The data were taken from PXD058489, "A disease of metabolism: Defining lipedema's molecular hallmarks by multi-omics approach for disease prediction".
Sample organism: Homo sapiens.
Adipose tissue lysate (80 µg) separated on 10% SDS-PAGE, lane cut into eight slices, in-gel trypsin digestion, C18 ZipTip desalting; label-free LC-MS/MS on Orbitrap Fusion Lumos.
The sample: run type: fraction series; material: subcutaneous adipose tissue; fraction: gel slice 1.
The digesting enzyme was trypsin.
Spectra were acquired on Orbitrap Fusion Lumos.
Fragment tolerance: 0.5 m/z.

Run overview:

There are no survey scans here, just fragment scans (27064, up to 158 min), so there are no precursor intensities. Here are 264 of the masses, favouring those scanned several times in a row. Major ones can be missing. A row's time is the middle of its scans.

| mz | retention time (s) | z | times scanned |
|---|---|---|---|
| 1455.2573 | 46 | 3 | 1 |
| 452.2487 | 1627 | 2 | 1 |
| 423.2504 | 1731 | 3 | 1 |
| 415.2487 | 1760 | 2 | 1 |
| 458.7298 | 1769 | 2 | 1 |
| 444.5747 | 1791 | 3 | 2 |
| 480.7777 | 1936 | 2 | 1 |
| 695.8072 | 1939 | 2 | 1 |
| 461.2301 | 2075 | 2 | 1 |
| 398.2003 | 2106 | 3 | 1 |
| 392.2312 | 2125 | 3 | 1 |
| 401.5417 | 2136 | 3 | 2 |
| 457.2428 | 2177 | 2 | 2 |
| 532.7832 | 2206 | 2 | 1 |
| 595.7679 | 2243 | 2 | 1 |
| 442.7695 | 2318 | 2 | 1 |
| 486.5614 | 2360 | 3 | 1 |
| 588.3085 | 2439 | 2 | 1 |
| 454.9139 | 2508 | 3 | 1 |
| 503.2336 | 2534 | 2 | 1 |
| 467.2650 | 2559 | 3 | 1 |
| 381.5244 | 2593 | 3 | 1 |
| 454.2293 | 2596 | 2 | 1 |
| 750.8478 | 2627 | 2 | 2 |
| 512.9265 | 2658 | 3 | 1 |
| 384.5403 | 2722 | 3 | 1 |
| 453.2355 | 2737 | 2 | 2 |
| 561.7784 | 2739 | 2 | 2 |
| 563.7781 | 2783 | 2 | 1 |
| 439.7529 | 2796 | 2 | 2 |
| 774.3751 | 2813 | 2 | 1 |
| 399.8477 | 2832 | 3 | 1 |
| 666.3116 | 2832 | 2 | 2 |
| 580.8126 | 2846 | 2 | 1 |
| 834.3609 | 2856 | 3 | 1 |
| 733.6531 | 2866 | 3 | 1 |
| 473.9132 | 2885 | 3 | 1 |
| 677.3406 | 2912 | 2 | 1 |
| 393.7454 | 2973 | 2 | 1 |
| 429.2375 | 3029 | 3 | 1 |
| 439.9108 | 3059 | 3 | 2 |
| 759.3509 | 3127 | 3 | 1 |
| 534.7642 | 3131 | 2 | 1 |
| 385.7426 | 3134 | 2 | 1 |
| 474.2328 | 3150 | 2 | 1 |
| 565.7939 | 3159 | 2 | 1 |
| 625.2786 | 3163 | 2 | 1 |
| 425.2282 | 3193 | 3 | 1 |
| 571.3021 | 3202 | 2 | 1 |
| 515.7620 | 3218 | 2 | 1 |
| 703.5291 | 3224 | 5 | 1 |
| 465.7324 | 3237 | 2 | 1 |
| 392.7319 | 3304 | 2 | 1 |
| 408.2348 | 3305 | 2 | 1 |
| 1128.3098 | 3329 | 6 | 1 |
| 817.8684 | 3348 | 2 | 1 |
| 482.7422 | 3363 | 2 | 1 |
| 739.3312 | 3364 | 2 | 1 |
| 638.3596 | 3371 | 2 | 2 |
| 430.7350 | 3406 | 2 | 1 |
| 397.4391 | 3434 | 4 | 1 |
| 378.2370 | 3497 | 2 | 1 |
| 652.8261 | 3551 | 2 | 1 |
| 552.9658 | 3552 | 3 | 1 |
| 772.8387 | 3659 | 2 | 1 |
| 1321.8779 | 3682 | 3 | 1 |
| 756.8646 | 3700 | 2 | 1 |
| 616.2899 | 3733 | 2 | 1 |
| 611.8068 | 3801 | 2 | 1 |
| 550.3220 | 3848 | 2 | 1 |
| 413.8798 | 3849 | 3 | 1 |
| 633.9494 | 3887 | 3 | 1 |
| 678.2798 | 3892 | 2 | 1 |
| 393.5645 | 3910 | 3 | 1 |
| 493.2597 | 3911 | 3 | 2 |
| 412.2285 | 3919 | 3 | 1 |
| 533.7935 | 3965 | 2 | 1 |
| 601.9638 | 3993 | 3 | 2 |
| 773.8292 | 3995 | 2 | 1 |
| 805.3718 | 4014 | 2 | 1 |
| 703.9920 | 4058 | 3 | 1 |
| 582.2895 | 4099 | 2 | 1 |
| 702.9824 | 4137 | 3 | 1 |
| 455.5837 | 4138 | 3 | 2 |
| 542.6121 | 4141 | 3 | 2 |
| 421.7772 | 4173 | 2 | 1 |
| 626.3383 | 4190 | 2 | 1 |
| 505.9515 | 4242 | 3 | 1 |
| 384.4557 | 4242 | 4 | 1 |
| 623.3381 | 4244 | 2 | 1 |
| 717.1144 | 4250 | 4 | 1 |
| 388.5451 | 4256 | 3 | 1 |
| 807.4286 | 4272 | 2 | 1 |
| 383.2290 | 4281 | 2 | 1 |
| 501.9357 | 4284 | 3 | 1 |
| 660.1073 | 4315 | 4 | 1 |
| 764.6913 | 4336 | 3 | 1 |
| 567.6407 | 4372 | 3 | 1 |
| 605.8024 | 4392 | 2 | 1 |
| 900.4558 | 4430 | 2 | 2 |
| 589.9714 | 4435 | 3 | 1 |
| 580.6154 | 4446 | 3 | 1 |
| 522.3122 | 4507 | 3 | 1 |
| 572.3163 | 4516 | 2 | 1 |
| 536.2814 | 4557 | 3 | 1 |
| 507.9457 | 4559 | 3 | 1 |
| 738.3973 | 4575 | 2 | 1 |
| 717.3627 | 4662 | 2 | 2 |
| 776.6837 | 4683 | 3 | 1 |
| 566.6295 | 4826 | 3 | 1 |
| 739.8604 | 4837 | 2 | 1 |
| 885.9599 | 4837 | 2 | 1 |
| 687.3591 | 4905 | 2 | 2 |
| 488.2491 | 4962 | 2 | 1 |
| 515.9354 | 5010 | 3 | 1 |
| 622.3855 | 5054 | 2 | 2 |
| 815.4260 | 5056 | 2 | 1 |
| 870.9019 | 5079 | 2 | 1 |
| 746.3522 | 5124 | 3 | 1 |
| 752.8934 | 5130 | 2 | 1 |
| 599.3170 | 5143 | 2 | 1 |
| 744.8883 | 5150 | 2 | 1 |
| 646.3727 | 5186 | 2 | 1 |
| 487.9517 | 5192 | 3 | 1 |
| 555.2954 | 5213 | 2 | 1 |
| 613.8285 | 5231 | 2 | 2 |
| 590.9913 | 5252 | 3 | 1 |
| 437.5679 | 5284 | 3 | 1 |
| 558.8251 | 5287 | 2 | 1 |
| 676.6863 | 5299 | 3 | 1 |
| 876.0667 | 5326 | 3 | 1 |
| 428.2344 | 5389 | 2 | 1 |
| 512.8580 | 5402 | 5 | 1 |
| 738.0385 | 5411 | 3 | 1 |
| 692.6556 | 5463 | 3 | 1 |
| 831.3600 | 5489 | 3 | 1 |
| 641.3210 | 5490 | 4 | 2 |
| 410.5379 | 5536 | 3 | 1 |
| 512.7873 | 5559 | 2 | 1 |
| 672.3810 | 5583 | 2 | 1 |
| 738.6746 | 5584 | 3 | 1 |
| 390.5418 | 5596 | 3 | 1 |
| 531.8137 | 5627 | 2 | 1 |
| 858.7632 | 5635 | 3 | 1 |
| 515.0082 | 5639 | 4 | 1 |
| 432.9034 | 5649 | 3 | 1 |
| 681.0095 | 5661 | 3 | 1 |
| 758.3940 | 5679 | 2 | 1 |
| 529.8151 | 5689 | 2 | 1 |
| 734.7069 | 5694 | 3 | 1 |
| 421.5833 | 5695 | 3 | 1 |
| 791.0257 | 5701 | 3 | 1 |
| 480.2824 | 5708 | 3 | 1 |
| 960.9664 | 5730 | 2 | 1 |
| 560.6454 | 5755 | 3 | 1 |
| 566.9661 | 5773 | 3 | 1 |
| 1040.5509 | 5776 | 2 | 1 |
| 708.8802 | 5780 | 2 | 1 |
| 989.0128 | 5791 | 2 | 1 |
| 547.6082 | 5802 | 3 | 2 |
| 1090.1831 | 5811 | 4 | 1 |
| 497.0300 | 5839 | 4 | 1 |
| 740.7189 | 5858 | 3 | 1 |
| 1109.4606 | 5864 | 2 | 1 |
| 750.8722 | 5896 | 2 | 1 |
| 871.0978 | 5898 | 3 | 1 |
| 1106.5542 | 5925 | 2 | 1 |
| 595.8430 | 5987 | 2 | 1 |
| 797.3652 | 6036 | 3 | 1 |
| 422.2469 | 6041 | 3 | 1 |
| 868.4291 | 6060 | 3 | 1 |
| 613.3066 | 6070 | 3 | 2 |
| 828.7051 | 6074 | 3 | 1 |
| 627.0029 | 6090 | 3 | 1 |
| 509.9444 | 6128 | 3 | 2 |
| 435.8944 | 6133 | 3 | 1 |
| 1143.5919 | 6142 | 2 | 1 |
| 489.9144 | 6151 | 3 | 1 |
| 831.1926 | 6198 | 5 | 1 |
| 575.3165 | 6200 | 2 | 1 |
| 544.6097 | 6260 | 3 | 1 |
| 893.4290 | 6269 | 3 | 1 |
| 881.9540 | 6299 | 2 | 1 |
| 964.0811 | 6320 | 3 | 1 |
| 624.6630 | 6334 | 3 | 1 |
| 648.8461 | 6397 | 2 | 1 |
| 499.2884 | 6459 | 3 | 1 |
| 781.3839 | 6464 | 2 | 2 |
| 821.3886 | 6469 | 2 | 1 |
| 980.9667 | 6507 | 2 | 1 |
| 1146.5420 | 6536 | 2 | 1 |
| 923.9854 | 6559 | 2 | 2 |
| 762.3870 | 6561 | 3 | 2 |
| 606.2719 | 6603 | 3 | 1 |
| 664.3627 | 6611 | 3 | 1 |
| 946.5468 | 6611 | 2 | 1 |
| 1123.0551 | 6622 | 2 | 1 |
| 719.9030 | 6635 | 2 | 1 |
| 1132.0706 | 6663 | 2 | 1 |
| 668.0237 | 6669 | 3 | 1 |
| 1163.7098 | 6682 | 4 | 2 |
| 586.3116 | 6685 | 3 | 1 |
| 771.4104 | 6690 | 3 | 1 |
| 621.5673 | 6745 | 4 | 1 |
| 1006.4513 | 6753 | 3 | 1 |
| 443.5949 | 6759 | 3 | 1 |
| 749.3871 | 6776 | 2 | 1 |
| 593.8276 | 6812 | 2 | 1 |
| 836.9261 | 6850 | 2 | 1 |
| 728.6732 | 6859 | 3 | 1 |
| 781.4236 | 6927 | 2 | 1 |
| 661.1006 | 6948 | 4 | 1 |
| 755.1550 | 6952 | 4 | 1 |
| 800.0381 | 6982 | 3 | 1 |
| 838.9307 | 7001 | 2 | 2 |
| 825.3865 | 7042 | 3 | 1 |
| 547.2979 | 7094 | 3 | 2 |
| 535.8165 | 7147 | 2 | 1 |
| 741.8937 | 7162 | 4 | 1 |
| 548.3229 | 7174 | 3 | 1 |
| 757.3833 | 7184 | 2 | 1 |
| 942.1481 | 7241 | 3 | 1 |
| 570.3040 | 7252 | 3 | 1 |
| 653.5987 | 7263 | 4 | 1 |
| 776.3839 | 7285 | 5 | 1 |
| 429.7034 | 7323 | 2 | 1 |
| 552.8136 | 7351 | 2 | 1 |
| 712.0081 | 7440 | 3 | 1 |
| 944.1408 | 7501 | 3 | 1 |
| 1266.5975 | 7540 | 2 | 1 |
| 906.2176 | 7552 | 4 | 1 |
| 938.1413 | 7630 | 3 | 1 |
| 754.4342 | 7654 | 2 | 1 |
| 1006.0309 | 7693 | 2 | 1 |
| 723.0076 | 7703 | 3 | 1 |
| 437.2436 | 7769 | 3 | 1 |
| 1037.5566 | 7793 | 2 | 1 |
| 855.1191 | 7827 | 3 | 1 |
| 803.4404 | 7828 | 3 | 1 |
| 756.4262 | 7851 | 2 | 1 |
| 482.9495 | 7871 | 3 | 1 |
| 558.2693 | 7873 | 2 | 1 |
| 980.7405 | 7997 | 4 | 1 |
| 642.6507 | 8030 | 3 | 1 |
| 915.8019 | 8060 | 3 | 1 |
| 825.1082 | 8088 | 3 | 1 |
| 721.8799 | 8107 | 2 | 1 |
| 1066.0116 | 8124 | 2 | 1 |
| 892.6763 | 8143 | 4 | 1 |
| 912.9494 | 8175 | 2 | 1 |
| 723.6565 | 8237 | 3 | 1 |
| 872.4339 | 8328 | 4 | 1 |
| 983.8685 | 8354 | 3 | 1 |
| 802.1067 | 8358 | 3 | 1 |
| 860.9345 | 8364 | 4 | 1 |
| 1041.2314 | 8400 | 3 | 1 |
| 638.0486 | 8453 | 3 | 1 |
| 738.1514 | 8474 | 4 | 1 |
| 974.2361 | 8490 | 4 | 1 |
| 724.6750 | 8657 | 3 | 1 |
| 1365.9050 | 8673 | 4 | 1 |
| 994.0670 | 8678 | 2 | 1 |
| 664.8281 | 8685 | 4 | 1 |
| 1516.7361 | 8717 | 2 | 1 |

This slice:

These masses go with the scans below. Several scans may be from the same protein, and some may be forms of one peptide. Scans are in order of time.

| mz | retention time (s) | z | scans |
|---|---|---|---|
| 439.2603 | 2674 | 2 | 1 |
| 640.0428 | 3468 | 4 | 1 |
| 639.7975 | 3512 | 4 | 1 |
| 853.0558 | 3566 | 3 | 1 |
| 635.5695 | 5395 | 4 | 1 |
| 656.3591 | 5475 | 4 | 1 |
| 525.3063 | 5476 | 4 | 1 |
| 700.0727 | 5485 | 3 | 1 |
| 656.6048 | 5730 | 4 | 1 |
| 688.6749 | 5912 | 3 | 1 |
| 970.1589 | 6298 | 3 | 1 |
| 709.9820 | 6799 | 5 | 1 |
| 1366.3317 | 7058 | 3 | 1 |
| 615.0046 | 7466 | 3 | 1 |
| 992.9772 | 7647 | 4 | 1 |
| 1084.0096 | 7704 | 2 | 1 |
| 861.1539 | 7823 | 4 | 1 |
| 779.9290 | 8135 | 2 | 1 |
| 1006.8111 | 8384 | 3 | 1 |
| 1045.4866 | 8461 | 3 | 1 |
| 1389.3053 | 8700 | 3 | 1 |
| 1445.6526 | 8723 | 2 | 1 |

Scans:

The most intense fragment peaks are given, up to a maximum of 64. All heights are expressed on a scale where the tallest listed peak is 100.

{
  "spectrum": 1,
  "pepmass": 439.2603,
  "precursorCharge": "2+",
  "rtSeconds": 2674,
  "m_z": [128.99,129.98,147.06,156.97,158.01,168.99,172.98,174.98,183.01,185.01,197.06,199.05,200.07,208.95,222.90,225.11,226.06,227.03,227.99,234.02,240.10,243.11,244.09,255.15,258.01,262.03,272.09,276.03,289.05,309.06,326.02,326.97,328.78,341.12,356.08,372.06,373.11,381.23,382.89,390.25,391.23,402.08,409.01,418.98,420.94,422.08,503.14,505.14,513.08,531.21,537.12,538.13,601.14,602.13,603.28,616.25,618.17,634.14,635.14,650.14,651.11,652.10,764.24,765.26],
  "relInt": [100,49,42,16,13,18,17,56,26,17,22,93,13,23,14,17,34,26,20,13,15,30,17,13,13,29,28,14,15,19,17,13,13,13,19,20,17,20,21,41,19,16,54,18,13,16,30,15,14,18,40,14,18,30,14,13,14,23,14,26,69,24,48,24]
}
Identified fragments: 147.06: y1 +K, 262.03: y2 +D, 409.01: y3 +F, 537.12: y4 +K, 651.11: y5 +N, 326.02: y5^2, 764.24: y6 +L, 227.03: b2 +LL, 341.12: b3 +N, 616.25: b5 +KF, 128.99: y1-18, 634.14: y5-17, 208.95: b2-18, 199.05: a2, 538.13: y4 iso1, 652.10: y5 iso1, 765.26: y6 iso1
Interpretation: LLNKFDK
Estimated confidence: 90%

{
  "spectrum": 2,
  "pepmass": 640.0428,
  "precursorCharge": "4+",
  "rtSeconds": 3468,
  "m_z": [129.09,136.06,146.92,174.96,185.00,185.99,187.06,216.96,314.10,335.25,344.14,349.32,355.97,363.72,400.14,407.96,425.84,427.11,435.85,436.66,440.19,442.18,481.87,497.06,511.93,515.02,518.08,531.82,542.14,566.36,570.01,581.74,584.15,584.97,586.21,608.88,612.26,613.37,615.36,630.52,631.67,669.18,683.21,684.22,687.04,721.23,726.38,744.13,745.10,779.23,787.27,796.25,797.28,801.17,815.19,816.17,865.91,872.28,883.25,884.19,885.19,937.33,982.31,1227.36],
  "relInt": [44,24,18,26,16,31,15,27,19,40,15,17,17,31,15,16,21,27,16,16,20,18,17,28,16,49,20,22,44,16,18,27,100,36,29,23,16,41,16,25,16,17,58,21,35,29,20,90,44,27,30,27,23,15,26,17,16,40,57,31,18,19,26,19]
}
Identified fragments: 174.96: y1 +R, 440.19: y3 +HQ, 497.06: y4 +G, 584.15: y5 +S, 683.21: y6 +V, 796.25: y7 +L, 883.25: y8 +S, 442.18: y8^2, 982.31: y9 +V, 613.37: y11^2 +NE, 721.23: y13^2 +SE, 581.74: y16^3 +GQ[Deamidated]D, 801.17: y23^3, 400.14: b3 +RQD, 515.02: b4 +D, 687.04: b6 +AT, 344.14: b6^2, 744.13: b7 +G, 815.19: b8 +A, 407.96: b8^2, 872.28: b9 or y16^2, 584.97: y5 iso1, 684.22: y6 iso1, 745.10: b7 iso1, 816.17: b8 iso1, 884.19: y8 iso1
Interpretation: RQDDATGAGQ[Deamidated]DSENEVSLVSGHQR
Estimated confidence: 65%
Alternatives: RQDDATGAGQDSEN[Deamidated]EVSLVSGHQR 25%

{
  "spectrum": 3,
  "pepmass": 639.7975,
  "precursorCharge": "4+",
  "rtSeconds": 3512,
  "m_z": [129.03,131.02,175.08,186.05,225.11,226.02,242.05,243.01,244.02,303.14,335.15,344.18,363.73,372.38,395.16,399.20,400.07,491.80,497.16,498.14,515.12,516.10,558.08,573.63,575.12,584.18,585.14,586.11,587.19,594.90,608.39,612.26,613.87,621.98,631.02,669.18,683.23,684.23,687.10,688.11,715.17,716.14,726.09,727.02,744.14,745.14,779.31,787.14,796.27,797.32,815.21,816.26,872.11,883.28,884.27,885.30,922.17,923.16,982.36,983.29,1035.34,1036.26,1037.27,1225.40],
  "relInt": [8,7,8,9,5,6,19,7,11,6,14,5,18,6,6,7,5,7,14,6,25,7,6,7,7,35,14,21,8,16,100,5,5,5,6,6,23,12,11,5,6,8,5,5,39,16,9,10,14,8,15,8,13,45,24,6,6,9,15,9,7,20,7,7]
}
Identified fragments: 175.08: y1 +R, 303.14: y2 +Q, 497.16: y4 +GH, 584.18: y5 +S, 683.23: y6 +V, 796.27: y7 +L, 883.28: y8 +S, 982.36: y9 +V, 1225.40: y11 +NE, 400.07: b3 +RQD, 515.12: b4 +D, 586.11: b5 +A, 687.10: b6 +T, 344.18: b6^2, 744.14: b7 +G, 815.21: b8 +A, 726.09: b7-18, 129.03: a1, 716.14: a7, 516.10: b4 iso1, 585.14: y5 iso1, 587.19: b5 iso1, 684.23: y6 iso1, 688.11: b6 iso1, 745.14: b7 iso1, 797.32: y7 iso1, 816.26: b8 iso1, 884.27: y8 iso1
Interpretation: RQDDATGAGQDSENEVSLVSGHQR
Estimated confidence: 99%

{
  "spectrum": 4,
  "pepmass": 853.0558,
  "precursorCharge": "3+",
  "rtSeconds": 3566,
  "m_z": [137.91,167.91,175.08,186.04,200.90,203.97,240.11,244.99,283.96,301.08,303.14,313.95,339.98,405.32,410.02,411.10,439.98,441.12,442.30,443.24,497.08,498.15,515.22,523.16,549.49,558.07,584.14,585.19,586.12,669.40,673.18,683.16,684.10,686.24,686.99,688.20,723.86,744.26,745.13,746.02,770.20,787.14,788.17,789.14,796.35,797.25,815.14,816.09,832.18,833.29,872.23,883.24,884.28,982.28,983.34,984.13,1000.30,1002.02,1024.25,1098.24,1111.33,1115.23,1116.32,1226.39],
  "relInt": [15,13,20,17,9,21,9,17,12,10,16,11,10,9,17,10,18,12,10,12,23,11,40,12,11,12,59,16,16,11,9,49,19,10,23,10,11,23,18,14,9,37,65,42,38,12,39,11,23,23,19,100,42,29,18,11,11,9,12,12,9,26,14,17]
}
Against scan 3, this peptide measures about 0.98 Da heavier. The peaks in common include scan 3's b8, y1, y2, y4, y5, y6, y7 and y8.
Identified fragments: 175.08: y1 +R, 303.14: y2 +Q, 439.98: y3 +H, 497.08: y4 +G, 584.14: y5 +S, 683.16: y6 +V, 796.35: y7 +L, 883.24: y8 +S, 1111.33: y10 +EV, 1226.39: y11 +N[Deamidated], 515.22: b4, 586.12: b5 +A, 686.99: b6 +T, 744.26: b7 +G, 815.14: b8 +A, 1000.30: b10 +GQ, 1115.23: b11 +D, 723.86: b14^2 +SEN[Deamidated], 788.17: b15^2 +E, 1098.24: b11-17, 558.07: b11^2 or a5, 982.28: y9 or b10-18, 498.15: y4 iso1, 585.19: y5 iso1, 684.10: y6 iso1, 797.25: y7 iso1, 816.09: b8 iso1, 884.28: y8 iso1, 1116.32: b11 iso1
Interpretation: RQDDATGAGQDSEN[Deamidated]EVSLVSGHQR
Estimated confidence: 95%

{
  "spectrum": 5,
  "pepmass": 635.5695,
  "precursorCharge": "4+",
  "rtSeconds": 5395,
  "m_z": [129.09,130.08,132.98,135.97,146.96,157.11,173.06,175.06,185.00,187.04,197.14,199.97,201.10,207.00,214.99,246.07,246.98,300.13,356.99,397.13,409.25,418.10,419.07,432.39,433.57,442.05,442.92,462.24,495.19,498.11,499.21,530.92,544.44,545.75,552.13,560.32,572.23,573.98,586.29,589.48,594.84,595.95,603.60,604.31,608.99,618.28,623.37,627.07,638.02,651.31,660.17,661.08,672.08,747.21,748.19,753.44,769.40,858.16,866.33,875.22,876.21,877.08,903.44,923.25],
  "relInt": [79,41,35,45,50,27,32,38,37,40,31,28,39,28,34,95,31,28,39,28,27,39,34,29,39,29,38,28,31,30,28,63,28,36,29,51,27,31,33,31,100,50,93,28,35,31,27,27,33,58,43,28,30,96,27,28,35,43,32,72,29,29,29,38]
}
Identified fragments: 175.06: y1 +R, 246.07: y2 +A, 418.10: y4 +GD, 530.92: y5 +I, 660.17: y6 +E, 747.21: y7 +S, 875.22: y8 +Q, 552.13: b5, 923.25: b9, 462.24: b9^2, 560.32: b11^2 +PV, 603.60: b12^2 +S, 157.11: y1-18, 651.31: b6 or b13-18^2, 748.19: y7 iso1, 876.21: y8 iso1
Interpretation: KN[Deamidated]GNHVANSPVSIM[Oxidation]VVQSEIGDAR
Estimated confidence: 70%
Alternatives: KNGN[Deamidated]HVANSPVSIM[Oxidation]VVQSEIGDAR 25%

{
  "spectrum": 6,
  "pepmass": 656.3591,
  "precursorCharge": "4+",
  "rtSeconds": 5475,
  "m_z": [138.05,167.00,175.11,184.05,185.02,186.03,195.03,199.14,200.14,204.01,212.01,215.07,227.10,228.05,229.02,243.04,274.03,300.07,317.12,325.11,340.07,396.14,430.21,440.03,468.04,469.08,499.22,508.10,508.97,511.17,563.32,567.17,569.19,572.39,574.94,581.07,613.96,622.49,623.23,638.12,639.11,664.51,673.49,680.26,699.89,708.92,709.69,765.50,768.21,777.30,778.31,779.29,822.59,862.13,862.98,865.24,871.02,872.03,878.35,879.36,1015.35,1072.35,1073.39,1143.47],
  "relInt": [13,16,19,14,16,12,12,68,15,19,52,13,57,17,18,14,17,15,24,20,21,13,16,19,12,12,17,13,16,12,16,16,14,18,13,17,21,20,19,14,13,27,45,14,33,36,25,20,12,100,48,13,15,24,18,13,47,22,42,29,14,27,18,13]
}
Identified fragments: 175.11: y1 +R, 317.12: y3 +AA, 430.21: y4 +I, 567.17: y5 +H, 680.26: y6 +L, 777.30: y7 +P, 878.35: y8 +T, 1015.35: y9 +H, 508.10: y9^2, 1072.35: y10 +G, 1143.47: y11 +A, 572.39: y11^2, 623.23: y12^2 +T, 673.49: y13^2 +T, 708.92: y14^2 +A, 765.50: y15^2 +L, 822.59: y16^2 +N, 871.02: y17^2 +P, 581.07: y17^3, 227.10: b2 +LL, 340.07: b3 +L, 469.08: b4 +E, 768.21: b7 +NNA, 229.02: y2-17, 300.07: y3-17, 699.89: y14-18^2, 865.24: b8-17, 199.14: a2, 778.31: y7 iso1, 879.36: y8 iso1, 1073.39: y10 iso1
Interpretation: LLLENNANPNLATTAGHTPLHIAAR
Estimated confidence: 99%

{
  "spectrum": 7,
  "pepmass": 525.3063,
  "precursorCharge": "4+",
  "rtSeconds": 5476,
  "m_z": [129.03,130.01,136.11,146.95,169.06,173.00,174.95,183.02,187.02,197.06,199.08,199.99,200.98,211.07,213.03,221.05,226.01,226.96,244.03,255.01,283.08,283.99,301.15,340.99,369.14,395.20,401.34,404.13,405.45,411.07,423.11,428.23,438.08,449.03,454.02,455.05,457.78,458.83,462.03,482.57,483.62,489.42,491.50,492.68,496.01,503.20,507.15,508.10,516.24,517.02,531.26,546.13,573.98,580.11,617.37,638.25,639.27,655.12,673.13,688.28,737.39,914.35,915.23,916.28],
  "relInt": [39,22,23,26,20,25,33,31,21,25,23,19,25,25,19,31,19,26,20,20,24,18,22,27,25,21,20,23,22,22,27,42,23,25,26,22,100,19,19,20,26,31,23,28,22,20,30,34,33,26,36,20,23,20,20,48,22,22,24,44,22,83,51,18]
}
Identified fragments: 174.95: y1 +R, 404.13: y3 +TK, 503.20: y4 +V, 688.28: y6 +NA, 914.35: y8 +PE, 457.78: y8^2, 531.26: y9^2 +F, 617.37: y11^2 +AT, 428.23: b4, 638.25: b6 +PL, 737.39: b7 +V, 369.14: b7^2, 507.15: b5-18, 301.15: a3, 639.27: b6 iso1, 915.23: y8 iso1
Interpretation: SKLVPLVQATFPENAVTKR
Estimated confidence: 98%

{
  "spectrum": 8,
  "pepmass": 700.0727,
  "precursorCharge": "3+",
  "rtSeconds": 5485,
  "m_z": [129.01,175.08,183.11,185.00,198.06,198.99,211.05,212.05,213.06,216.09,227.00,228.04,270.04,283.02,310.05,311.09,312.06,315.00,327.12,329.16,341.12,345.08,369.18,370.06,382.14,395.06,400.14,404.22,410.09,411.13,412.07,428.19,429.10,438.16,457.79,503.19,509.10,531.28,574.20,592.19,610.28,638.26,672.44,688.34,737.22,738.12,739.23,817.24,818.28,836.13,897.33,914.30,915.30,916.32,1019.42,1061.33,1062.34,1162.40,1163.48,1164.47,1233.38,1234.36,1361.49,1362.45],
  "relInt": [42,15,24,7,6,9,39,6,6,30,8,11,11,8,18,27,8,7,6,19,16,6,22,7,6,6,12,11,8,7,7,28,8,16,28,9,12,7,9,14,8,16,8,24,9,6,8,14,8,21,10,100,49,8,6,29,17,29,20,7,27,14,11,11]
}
The same neutral mass as scan 7, in a different charge state and at about the same time. Shared peaks include scan 7's b7^2, y1, y3, y4, y6, y8, y8^2 and y9^2.
Identified fragments: 175.08: y1 +R, 404.22: y3 +TK, 503.19: y4 +V, 574.20: y5 +A, 688.34: y6 +N, 817.24: y7 +E, 914.30: y8 +P, 457.79: y8^2, 1061.33: y9 +F, 531.28: y9^2, 1162.40: y10 +T, 1233.38: y11 +A, 412.07: y11^3, 1361.49: y12 +Q, 836.13: y15^2 +PLV, 216.09: b2 +SK, 329.16: b3 +L, 428.19: b4 +V, 638.26: b6 +PL, 737.22: b7 +V, 369.18: b7^2, 897.33: y8-17, 672.44: y12-18^2, 198.06: b2-18, 198.99: b2-17, 311.09: b3-18, 410.09: b4-18, 1019.42: b10-18, 610.28: a6, 429.10: b4 iso1, 818.28: y7 iso1, 915.30: y8 iso1, 1062.34: y9 iso1, 1163.48: y10 iso1, 1234.36: y11 iso1, 1362.45: y12 iso1
Interpretation: SKLVPLVQATFPENAVTKR
Estimated confidence: 99%

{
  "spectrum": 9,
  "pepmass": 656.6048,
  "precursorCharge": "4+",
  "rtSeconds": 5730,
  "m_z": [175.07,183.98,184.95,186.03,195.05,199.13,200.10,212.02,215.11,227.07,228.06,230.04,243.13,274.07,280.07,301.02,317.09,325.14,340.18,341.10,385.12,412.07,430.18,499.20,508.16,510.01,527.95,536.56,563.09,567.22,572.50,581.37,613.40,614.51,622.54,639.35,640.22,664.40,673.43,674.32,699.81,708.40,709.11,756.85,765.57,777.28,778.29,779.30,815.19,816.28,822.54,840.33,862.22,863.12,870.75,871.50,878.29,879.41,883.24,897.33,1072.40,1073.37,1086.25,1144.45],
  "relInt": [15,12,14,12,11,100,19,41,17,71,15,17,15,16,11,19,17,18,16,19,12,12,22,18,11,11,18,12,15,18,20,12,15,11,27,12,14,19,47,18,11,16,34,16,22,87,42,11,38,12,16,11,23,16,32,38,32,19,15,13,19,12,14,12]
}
Identified fragments: 175.07: y1 +R, 317.09: y3 +AA, 430.18: y4 +I, 567.22: y5 +H, 777.28: y7 +PL, 878.29: y8 +T, 508.16: y9^2 +H, 1072.40: y10 +G, 622.54: y12^2 +TA, 673.43: y13^2 +T, 709.11: y14^2 +A, 765.57: y15^2 +L, 822.54: y16^2 +N, 870.75: y17^2 +P, 227.07: b2 +LL, 340.18: b3 +L, 883.24: b8, 412.07: y4-18, 199.13: a2, 778.29: y7 iso1, 879.41: y8 iso1, 1073.37: y10 iso1
Interpretation: LLLEN[Deamidated]NANPNLATTAGHTPLHIAAR
Estimated confidence: 25%
Alternatives: LLLENNANPN[Deamidated]LATTAGHTPLHIAAR 25%; LLLENN[Deamidated]ANPNLATTAGHTPLHIAAR 25%; LLLENNAN[Deamidated]PNLATTAGHTPLHIAAR 15%

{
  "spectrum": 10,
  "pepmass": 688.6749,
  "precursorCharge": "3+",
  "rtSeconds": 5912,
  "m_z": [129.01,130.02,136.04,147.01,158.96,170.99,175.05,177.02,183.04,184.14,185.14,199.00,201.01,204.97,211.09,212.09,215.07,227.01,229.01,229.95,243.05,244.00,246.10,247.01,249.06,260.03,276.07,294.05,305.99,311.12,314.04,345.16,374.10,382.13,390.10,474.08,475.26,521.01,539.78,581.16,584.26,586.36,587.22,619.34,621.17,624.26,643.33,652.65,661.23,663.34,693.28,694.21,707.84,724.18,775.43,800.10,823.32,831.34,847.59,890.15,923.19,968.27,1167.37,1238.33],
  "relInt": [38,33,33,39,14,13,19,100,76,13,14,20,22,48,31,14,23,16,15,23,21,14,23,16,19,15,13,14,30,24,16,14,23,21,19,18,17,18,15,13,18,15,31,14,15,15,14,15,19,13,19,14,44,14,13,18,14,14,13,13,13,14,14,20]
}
Identified fragments: 147.01: y1 +K, 246.10: y2 +V, 345.16: y3 +V, 474.08: y4 +E, 587.22: y5 +L, 294.05: y5^2, 724.18: y6 +H, 1167.37: y10, 584.26: y10^2, 390.10: y10^3, 693.28: y12^2 +M[Oxidation]A, 831.34: y14^2 +LY, 204.97: b2 +GF, 305.99: b3 +T, 129.01: y1-18, 229.01: y2-17, 661.23: b6-18, 177.02: a2, 539.78: b10-18^2 or y9-18^2, 968.27: b9 or y8, 136.04: Imm-Y
Interpretation: GFTPLYM[Oxidation]AAQEN[Deamidated]HLEVVK
Estimated confidence: 90%
Alternatives: GFTPLYM[Oxidation]AAQ[Deamidated]ENHLEVVK 5%

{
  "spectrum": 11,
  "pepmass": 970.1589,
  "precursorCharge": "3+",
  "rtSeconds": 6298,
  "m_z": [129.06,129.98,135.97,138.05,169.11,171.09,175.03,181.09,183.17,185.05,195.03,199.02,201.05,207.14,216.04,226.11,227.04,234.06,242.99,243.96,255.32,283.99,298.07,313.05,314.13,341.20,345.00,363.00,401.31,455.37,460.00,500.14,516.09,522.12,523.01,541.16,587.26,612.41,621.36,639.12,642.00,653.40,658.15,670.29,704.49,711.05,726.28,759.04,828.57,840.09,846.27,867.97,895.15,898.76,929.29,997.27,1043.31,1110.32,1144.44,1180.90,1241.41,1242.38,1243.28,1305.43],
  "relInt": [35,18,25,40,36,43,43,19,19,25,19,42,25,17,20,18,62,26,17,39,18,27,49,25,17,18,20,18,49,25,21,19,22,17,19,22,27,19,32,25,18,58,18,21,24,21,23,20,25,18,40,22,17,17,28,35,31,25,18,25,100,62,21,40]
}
Identified fragments: 175.03: y1 +R, 401.31: y3 +LL, 201.05: y3^2, 516.09: y4 +D, 587.26: y5 +A, 658.15: y6 +A, 846.27: y8 +ST, 1305.43: y12, 653.40: y12^2, 298.07: b3 +IPS, 541.16: b5 +KD, 1110.32: b10, 704.49: b13^2 +PEA, 183.17: a2
Interpretation: IPSKDPLEETPEAPVPTNM[Oxidation]STAADLLR
Estimated confidence: 99%

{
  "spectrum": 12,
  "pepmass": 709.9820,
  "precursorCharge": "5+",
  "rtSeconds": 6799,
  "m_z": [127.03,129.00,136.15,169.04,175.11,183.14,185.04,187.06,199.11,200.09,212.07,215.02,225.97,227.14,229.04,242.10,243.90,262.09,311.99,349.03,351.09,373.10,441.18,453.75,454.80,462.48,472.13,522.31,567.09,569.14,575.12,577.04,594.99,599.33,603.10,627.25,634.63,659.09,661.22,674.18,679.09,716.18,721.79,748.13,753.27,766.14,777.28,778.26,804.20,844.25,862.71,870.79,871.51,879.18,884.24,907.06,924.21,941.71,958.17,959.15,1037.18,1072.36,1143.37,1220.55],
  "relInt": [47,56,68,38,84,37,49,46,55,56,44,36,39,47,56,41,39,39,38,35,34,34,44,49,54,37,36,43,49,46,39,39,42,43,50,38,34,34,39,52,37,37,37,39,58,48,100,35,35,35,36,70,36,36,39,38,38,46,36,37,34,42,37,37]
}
Identified fragments: 175.11: y1 +R, 567.09: y5, 777.28: y7 +PL, 1072.36: y10 +GHT, 1143.37: y11 +A, 870.79: y17^2, 262.09: b5^2, 753.27: b7 +MV, 924.21: b8 +K[Carbamyl], 778.26: y7 iso1
Interpretation: IGHTNMVK[Carbamyl]LLLENNANPNLATTAGHTPLHIAAR
Estimated confidence: 35%

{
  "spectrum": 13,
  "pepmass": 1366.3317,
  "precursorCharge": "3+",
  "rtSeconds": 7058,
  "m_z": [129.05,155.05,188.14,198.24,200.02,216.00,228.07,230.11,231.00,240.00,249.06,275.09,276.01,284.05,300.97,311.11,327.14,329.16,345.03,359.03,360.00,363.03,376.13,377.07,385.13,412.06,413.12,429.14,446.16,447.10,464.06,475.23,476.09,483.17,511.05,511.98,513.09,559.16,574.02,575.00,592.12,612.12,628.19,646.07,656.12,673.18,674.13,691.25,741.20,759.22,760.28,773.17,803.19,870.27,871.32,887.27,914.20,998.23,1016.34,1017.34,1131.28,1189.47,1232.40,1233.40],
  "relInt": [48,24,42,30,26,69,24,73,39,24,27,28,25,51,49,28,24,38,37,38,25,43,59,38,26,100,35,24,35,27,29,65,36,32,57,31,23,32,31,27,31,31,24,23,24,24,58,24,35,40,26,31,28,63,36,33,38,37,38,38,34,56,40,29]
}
Identified fragments: 275.09: y2 +KK, 376.13: y3 +T, 475.23: y4 +V, 759.22: y7 +GNI, 887.27: y8 +Q, 1016.34: y9 +E, 1232.40: y11 +TD, 1189.47: y21^2, 216.00: b2 +NT, 363.03: b3 +F, 464.06: b4 +T, 592.12: b5 +Q, 691.25: b6 +V, 345.03: b3-18, 673.18: b6-18, 1233.40: y11 iso1
Interpretation: NTFTQVVQGNEFQNIPGEQVTEEQFTDEQGNIVTKK
Estimated confidence: 90%

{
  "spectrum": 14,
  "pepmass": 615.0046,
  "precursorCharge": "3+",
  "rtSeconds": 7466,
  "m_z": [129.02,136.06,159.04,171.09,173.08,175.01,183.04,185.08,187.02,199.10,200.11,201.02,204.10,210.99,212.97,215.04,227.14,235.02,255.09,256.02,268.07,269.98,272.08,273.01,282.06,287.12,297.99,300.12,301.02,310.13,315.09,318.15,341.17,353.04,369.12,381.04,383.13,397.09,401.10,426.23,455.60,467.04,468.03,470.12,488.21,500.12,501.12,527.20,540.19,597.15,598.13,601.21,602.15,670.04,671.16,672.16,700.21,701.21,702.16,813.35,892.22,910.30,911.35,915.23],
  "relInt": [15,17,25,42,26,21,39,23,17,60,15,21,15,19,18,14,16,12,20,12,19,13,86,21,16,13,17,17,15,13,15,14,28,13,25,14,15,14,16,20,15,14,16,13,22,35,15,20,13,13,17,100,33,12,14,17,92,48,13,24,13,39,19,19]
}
Identified fragments: 175.01: y1 +R, 272.08: y2 +P, 401.10: y3 +E, 201.02: y3^2, 500.12: y4 +V, 601.21: y5 +T, 700.21: y6 +V, 813.35: y7 +I, 910.30: y8 +P, 455.60: y8^2, 227.14: b2 +LL, 527.20: b5 +GN[Deamidated]Q, 598.13: b6 +A, 467.04: b9^2 +TFS, 672.16: b13^2, 383.13: y3-18, 199.10: a2, 501.12: y4 iso1, 602.15: y5 iso1, 701.21: y6 iso1, 911.35: y8 iso1
Interpretation: LLGN[Deamidated]QATFSPIVTVEPR
Estimated confidence: 80%
Alternatives: LLGNQ[Deamidated]ATFSPIVTVEPR 15%

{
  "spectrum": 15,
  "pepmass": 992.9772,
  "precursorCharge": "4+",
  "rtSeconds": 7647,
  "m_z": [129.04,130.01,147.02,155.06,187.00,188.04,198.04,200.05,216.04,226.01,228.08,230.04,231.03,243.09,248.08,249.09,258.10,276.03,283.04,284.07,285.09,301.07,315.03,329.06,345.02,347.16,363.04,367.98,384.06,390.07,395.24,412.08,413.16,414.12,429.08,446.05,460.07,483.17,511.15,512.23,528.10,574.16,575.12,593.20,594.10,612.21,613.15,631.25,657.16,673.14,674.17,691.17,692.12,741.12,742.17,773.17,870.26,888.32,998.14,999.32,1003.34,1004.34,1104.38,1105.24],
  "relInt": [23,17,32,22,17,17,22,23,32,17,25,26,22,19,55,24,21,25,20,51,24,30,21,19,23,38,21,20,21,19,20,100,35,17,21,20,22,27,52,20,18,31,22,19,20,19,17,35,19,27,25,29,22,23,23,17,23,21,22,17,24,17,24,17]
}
Relative to scan 13, this peptide measures about 128.09 Da lighter. The peaks in common include that scan's b2, b3 and b6. Shifted by that mass: that scan's y2 to 147.02 (y1 here), y3 to 248.08 (y2 here), y4 to 347.16 (y3 here), y7 to 631.25 (y6 here), y9 to 888.32 (y8 here).
Identified fragments: 147.02: y1 +K, 248.08: y2 +T, 347.16: y3 +V, 460.07: y4 +I, 574.16: y5 +N, 631.25: y6 +G, 888.32: y8 +EQ, 1003.34: y9 +D, 1104.38: y10 +T, 216.04: b2 +NT, 363.04: b3 +F, 691.17: b6 +TQV, 129.04: y1-18, 230.04: y2-18, 329.06: y3-18, 198.04: b2-18, 345.02: b3-18, 446.05: b4-18, 673.14: b6-18, 188.04: a2, 870.26: y8-18 or y15^2, 1004.34: y9 iso1, 1105.24: y10 iso1
Interpretation: NTFTQVVQGNEFQNIPGEQVTEEQFTDEQGNIVTK
Estimated confidence: 90%

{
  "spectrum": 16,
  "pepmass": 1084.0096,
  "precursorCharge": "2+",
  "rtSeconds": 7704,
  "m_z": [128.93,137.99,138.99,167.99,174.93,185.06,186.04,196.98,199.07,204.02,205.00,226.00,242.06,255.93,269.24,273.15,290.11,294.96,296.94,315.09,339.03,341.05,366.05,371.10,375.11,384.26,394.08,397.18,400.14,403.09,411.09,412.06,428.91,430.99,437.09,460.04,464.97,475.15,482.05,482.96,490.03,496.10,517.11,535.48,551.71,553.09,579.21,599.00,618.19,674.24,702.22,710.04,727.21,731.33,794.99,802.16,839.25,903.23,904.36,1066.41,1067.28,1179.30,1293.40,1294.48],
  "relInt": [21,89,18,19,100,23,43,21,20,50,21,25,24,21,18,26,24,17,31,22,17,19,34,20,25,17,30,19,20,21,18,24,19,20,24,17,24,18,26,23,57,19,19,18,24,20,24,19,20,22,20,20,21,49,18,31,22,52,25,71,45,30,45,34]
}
Identified fragments: 174.93: y1 +R, 290.11: y2 +D, 403.09: y3 +I, 490.03: y4 +S, 618.19: y5 +Q, 731.33: y6 +L, 802.16: y7 +A, 903.23: y8 +T, 1066.41: y9 +Y, 1179.30: y10 +L, 1293.40: y11 +N, 315.09: b3 +EGQ, 428.91: b4 +N, 296.94: b3-18, 411.09: b4-18, 412.06: b4-17, 482.05: b5-18, 727.21: b7-18, 904.36: y8 iso1, 1067.28: y9 iso1, 1294.48: y11 iso1
Interpretation: EGQNANMENLYTALQSIDR
Estimated confidence: 99%

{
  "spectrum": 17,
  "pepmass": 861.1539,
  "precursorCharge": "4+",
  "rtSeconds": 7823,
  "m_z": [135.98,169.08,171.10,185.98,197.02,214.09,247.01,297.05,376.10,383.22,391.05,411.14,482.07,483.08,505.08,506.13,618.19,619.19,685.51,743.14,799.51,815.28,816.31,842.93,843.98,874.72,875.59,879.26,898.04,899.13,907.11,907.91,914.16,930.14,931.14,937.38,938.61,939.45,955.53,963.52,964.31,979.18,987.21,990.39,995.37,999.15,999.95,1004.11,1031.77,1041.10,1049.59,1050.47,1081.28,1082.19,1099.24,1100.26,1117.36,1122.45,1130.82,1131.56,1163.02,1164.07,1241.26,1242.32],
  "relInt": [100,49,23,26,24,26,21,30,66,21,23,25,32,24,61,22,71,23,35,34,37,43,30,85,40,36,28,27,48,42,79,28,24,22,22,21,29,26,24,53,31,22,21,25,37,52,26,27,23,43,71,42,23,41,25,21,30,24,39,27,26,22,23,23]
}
Identified fragments: 376.10: y4, 505.08: y5 +E, 618.19: y6 +L, 383.22: y7^2 +M[Oxidation], 879.26: y8 +N, 874.72: y16^2, 995.37: y18^2 +LQ, 1081.28: y20^2 +TA, 1163.02: y21^2 +Y, 1004.11: b9, 1117.36: b10 +L, 214.09: y2-18, 297.05: b3-18, 411.14: b4-18, 482.07: b5-18, 743.14: b7-18, 938.61: b17-18^2 or y17^2, 135.98: Imm-Y, 506.13: y5 iso1, 619.19: y6 iso1
Interpretation: EGQNANM[Oxidation]ENLYTALQSIDRGEIVNM[Oxidation]LEGSGR
Estimated confidence: 90%

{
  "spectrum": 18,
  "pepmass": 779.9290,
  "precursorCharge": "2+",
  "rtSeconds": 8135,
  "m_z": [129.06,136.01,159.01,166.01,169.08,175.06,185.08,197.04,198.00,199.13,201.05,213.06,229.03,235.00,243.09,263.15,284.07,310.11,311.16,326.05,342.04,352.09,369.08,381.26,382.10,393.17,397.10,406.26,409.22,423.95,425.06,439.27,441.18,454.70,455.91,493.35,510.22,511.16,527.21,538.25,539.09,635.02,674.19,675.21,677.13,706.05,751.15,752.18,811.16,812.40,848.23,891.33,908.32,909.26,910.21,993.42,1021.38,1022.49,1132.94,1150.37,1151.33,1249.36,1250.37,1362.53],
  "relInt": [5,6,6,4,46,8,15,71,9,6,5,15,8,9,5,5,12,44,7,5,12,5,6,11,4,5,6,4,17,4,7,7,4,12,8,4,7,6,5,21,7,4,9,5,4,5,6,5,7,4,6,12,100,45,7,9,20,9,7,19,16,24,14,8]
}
Identified fragments: 175.06: y1 +R, 369.08: y3 +HG, 527.21: y5 +AS, 674.19: y6 +F, 811.16: y7 +H, 406.26: y7^2, 908.32: y8 +P, 454.70: y8^2, 1021.38: y9 +I, 1150.37: y10 +E, 1249.36: y11 +V, 1362.53: y12 +I, 197.04: b2 +PV, 310.11: b3 +I, 409.22: b4 +V, 538.25: b5 +E, 352.09: y3-17, 397.10: y7-18^2, 891.33: y8-17, 169.08: a2, 381.26: a4, 510.22: a5, 539.09: b5 iso1, 675.21: y6 iso1, 909.26: y8 iso1, 1022.49: y9 iso1, 1151.33: y10 iso1, 1250.37: y11 iso1
Interpretation: PVIVEIPHFASHGR
Estimated confidence: 99%

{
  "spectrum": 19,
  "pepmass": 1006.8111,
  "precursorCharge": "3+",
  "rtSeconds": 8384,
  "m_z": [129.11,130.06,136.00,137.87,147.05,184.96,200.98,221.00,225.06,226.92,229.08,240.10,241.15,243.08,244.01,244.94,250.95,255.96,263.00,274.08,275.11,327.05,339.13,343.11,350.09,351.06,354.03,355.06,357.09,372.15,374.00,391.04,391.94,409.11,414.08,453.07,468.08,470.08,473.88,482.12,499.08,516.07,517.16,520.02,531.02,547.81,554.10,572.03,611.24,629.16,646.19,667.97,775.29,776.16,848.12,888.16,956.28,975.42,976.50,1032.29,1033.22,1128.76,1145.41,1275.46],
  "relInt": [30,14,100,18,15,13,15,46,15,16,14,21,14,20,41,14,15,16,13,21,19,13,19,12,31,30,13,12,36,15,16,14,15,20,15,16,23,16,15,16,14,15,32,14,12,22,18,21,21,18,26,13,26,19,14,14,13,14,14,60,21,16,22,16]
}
Identified fragments: 147.05: y1 +K, 517.16: y4 +LEK, 646.19: y5 +E, 775.29: y6 +E, 1032.29: y9 +GSL, 1145.41: y10 +L, 221.00: b2 +YG, 350.09: b3 +E, 357.09: b6^2 +SYL, 956.28: b8 +DQ, 975.42: y8 or y17^2, 136.00: Imm-Y, 1033.22: y9 iso1
Interpretation: YGESYLDQILNGM[Oxidation]DEELGSLEELEKK
Estimated confidence: 90%

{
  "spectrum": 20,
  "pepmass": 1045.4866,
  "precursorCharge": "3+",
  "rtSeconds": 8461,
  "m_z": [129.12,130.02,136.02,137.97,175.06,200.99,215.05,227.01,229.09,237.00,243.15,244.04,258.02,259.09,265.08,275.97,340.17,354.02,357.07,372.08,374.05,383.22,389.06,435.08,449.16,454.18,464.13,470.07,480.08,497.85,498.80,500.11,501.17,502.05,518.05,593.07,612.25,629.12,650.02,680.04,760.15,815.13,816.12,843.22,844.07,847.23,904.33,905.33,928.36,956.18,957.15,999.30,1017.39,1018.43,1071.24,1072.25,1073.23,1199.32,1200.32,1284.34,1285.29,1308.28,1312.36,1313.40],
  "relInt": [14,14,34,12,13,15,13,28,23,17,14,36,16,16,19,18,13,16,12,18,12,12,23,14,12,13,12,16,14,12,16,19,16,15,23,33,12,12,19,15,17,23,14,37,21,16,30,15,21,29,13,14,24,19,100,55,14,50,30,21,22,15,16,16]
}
Identified fragments: 275.97: y2 +EK, 389.06: y3 +L, 518.05: y4 +E, 760.15: y6 +LE, 847.23: y7 +S, 904.33: y8 +G, 1017.39: y9 +L, 244.04: b2 +SR, 464.13: b4 +YG, 593.07: b5 +E, 680.04: b6 +S, 843.22: b7 +Y, 956.18: b8 +L, 1071.24: b9 +D, 1199.32: b10 +Q, 1312.36: b11 +I, 258.02: y2-18, 372.08: y3-17, 500.11: y4-18, 629.12: y5-18, 136.02: Imm-Y, 844.07: b7 iso1, 905.33: y8 iso1, 957.15: b8 iso1, 1018.43: y9 iso1, 1072.25: b9 iso1, 1200.32: b10 iso1, 1313.40: b11 iso1
Interpretation: SRYGESYLDQILN[Deamidated]GM[Oxidation]DEELGSLEELEK
Estimated confidence: 80%
Alternatives: SRYGESYLDQILNGM[Oxidation]DEELGSLEELEK at M+1 10%

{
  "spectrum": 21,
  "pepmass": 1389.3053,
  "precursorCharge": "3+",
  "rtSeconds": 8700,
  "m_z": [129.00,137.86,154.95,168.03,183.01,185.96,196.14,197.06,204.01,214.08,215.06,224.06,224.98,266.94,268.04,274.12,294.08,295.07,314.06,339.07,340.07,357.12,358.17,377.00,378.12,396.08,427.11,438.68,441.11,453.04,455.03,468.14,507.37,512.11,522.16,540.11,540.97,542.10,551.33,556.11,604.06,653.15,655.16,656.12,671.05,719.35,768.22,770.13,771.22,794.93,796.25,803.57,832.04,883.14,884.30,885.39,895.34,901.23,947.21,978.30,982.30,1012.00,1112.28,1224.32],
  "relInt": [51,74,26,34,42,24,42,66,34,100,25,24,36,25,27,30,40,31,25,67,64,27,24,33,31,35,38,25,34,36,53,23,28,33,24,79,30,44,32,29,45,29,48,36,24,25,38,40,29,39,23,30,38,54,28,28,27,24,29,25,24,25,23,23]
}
Identified fragments: 294.08: y2 +M[Oxidation]K, 441.11: y3 +F, 604.06: y4 +Y, 719.35: y5 +D, 832.04: y6 +I, 947.21: y7 +D, 357.12: b3 +QID, 901.23: b9, 129.00: y1-18, 224.06: b2-18, 214.08: a2
Interpretation: QIDLSSADAAQEHEEVTVEGPLEDPSELEVDIDYFM[Oxidation]K at M+1
Estimated confidence: 60%

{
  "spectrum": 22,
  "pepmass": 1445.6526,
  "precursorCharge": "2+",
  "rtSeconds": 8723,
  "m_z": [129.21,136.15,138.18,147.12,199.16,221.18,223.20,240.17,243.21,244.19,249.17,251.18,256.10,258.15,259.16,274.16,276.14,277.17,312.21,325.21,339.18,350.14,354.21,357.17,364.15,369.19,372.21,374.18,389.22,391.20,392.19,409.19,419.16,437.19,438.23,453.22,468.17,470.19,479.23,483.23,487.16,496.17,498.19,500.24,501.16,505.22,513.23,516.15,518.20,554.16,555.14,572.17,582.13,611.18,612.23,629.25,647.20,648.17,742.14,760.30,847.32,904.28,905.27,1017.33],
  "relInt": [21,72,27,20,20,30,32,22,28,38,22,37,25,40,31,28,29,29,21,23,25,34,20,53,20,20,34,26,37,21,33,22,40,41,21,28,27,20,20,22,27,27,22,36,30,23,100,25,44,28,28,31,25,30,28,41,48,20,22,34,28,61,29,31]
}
Compared with scan 19, this peptide measures about 128.12 Da lighter. The peaks in common include scan 19's b2, b3 and y1. Shifted by that mass: that scan's y4 to 389.22 (y3 here), y5 to 518.20 (y4 here), y6 to 647.20 (y5 here), y9 to 904.28 (y8 here), y10 to 1017.33 (y9 here).
Identified fragments: 147.12: y1 +K, 276.14: y2 +E, 389.22: y3 +L, 518.20: y4 +E, 647.20: y5 +E, 760.30: y6 +L, 847.32: y7 +S, 904.28: y8 +G, 1017.33: y9 +L, 221.18: b2 +YG, 350.14: b3 +E, 437.19: b4 +S, 419.16: b4-18, 582.13: b5-18, 409.19: a4, 648.17: y5 iso1, 905.27: y8 iso1
Interpretation: YGESYLDQILNGM[Oxidation]DEELGSLEELEK
Estimated confidence: 90%

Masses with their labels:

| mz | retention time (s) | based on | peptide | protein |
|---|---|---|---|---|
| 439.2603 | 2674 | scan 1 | LLNKFDK | ASPH |
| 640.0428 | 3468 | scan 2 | RQDDATGAGQ[Deamidated]DSENEVSLVSGHQR (site uncertain) | ANK1 |
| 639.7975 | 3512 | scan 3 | RQDDATGAGQDSENEVSLVSGHQR | ANK1 |
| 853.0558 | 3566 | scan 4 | RQDDATGAGQDSEN[Deamidated]EVSLVSGHQR | ANK1 |
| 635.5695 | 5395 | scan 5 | KN[Deamidated]GNHVANSPVSIM[Oxidation]VVQSEIGDAR (site uncertain) | FLNB |
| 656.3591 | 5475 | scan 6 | LLLENNANPNLATTAGHTPLHIAAR | ANK1 |
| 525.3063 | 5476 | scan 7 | SKLVPLVQATFPENAVTKR | ANK1 |
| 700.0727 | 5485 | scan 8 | SKLVPLVQATFPENAVTKR | ANK1 |
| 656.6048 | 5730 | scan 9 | LLLEN[Deamidated]NANPNLATTAGHTPLHIAAR (site uncertain) | ANK1 |
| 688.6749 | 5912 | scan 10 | GFTPLYM[Oxidation]AAQEN[Deamidated]HLEVVK (site uncertain) | ANK1 (or a close relative) |
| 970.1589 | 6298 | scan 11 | IPSKDPLEETPEAPVPTNM[Oxidation]STAADLLR | TNS2 |
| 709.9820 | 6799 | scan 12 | IGHTNMVK[Carbamyl]LLLENNANPNLATTAGHTPLHIAAR (only a guess) | ANK1, if the peptide is right |
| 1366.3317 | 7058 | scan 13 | NTFTQVVQGNEFQNIPGEQVTEEQFTDEQGNIVTKK | ANK1 |
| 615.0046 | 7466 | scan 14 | LLGN[Deamidated]QATFSPIVTVEPR (site uncertain) | ANK1 |
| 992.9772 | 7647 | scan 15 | NTFTQVVQGNEFQNIPGEQVTEEQFTDEQGNIVTK | ANK1 |
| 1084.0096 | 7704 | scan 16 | EGQNANMENLYTALQSIDR | ANK1 |
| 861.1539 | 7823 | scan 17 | EGQNANM[Oxidation]ENLYTALQSIDRGEIVNM[Oxidation]LEGSGR | ANK1 |
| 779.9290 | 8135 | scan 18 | PVIVEIPHFASHGR | ANK1 |
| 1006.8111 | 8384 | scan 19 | YGESYLDQILNGM[Oxidation]DEELGSLEELEKK | ANK1 |
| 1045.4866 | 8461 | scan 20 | SRYGESYLDQILN[Deamidated]GM[Oxidation]DEELGSLEELEK (uncertain) | ANK1 |
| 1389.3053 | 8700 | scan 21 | QIDLSSADAAQEHEEVTVEGPLEDPSELEVDIDYFM[Oxidation]K at M+1 (uncertain) | ANK1, if the peptide is right |
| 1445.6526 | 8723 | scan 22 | YGESYLDQILNGM[Oxidation]DEELGSLEELEK | ANK1 |

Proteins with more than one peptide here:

- Scans 2, 3, 4, 6, 7, 8, 9, 10, 13, 14, 15, 16, 17, 18, 19, 20 and 22: 13 peptides of Ankyrin-1 (ANK1, P16157). These scans cover residues 111-128, 488-512, 988-1001, 1022-1049, 1085-1103, 1121-1137, 1458-1488, 1655-1678 and 1791-1826 of its 1881 residues. 1 of the peptides could also come from a close relative. Scans 12 and 21 may belong here too.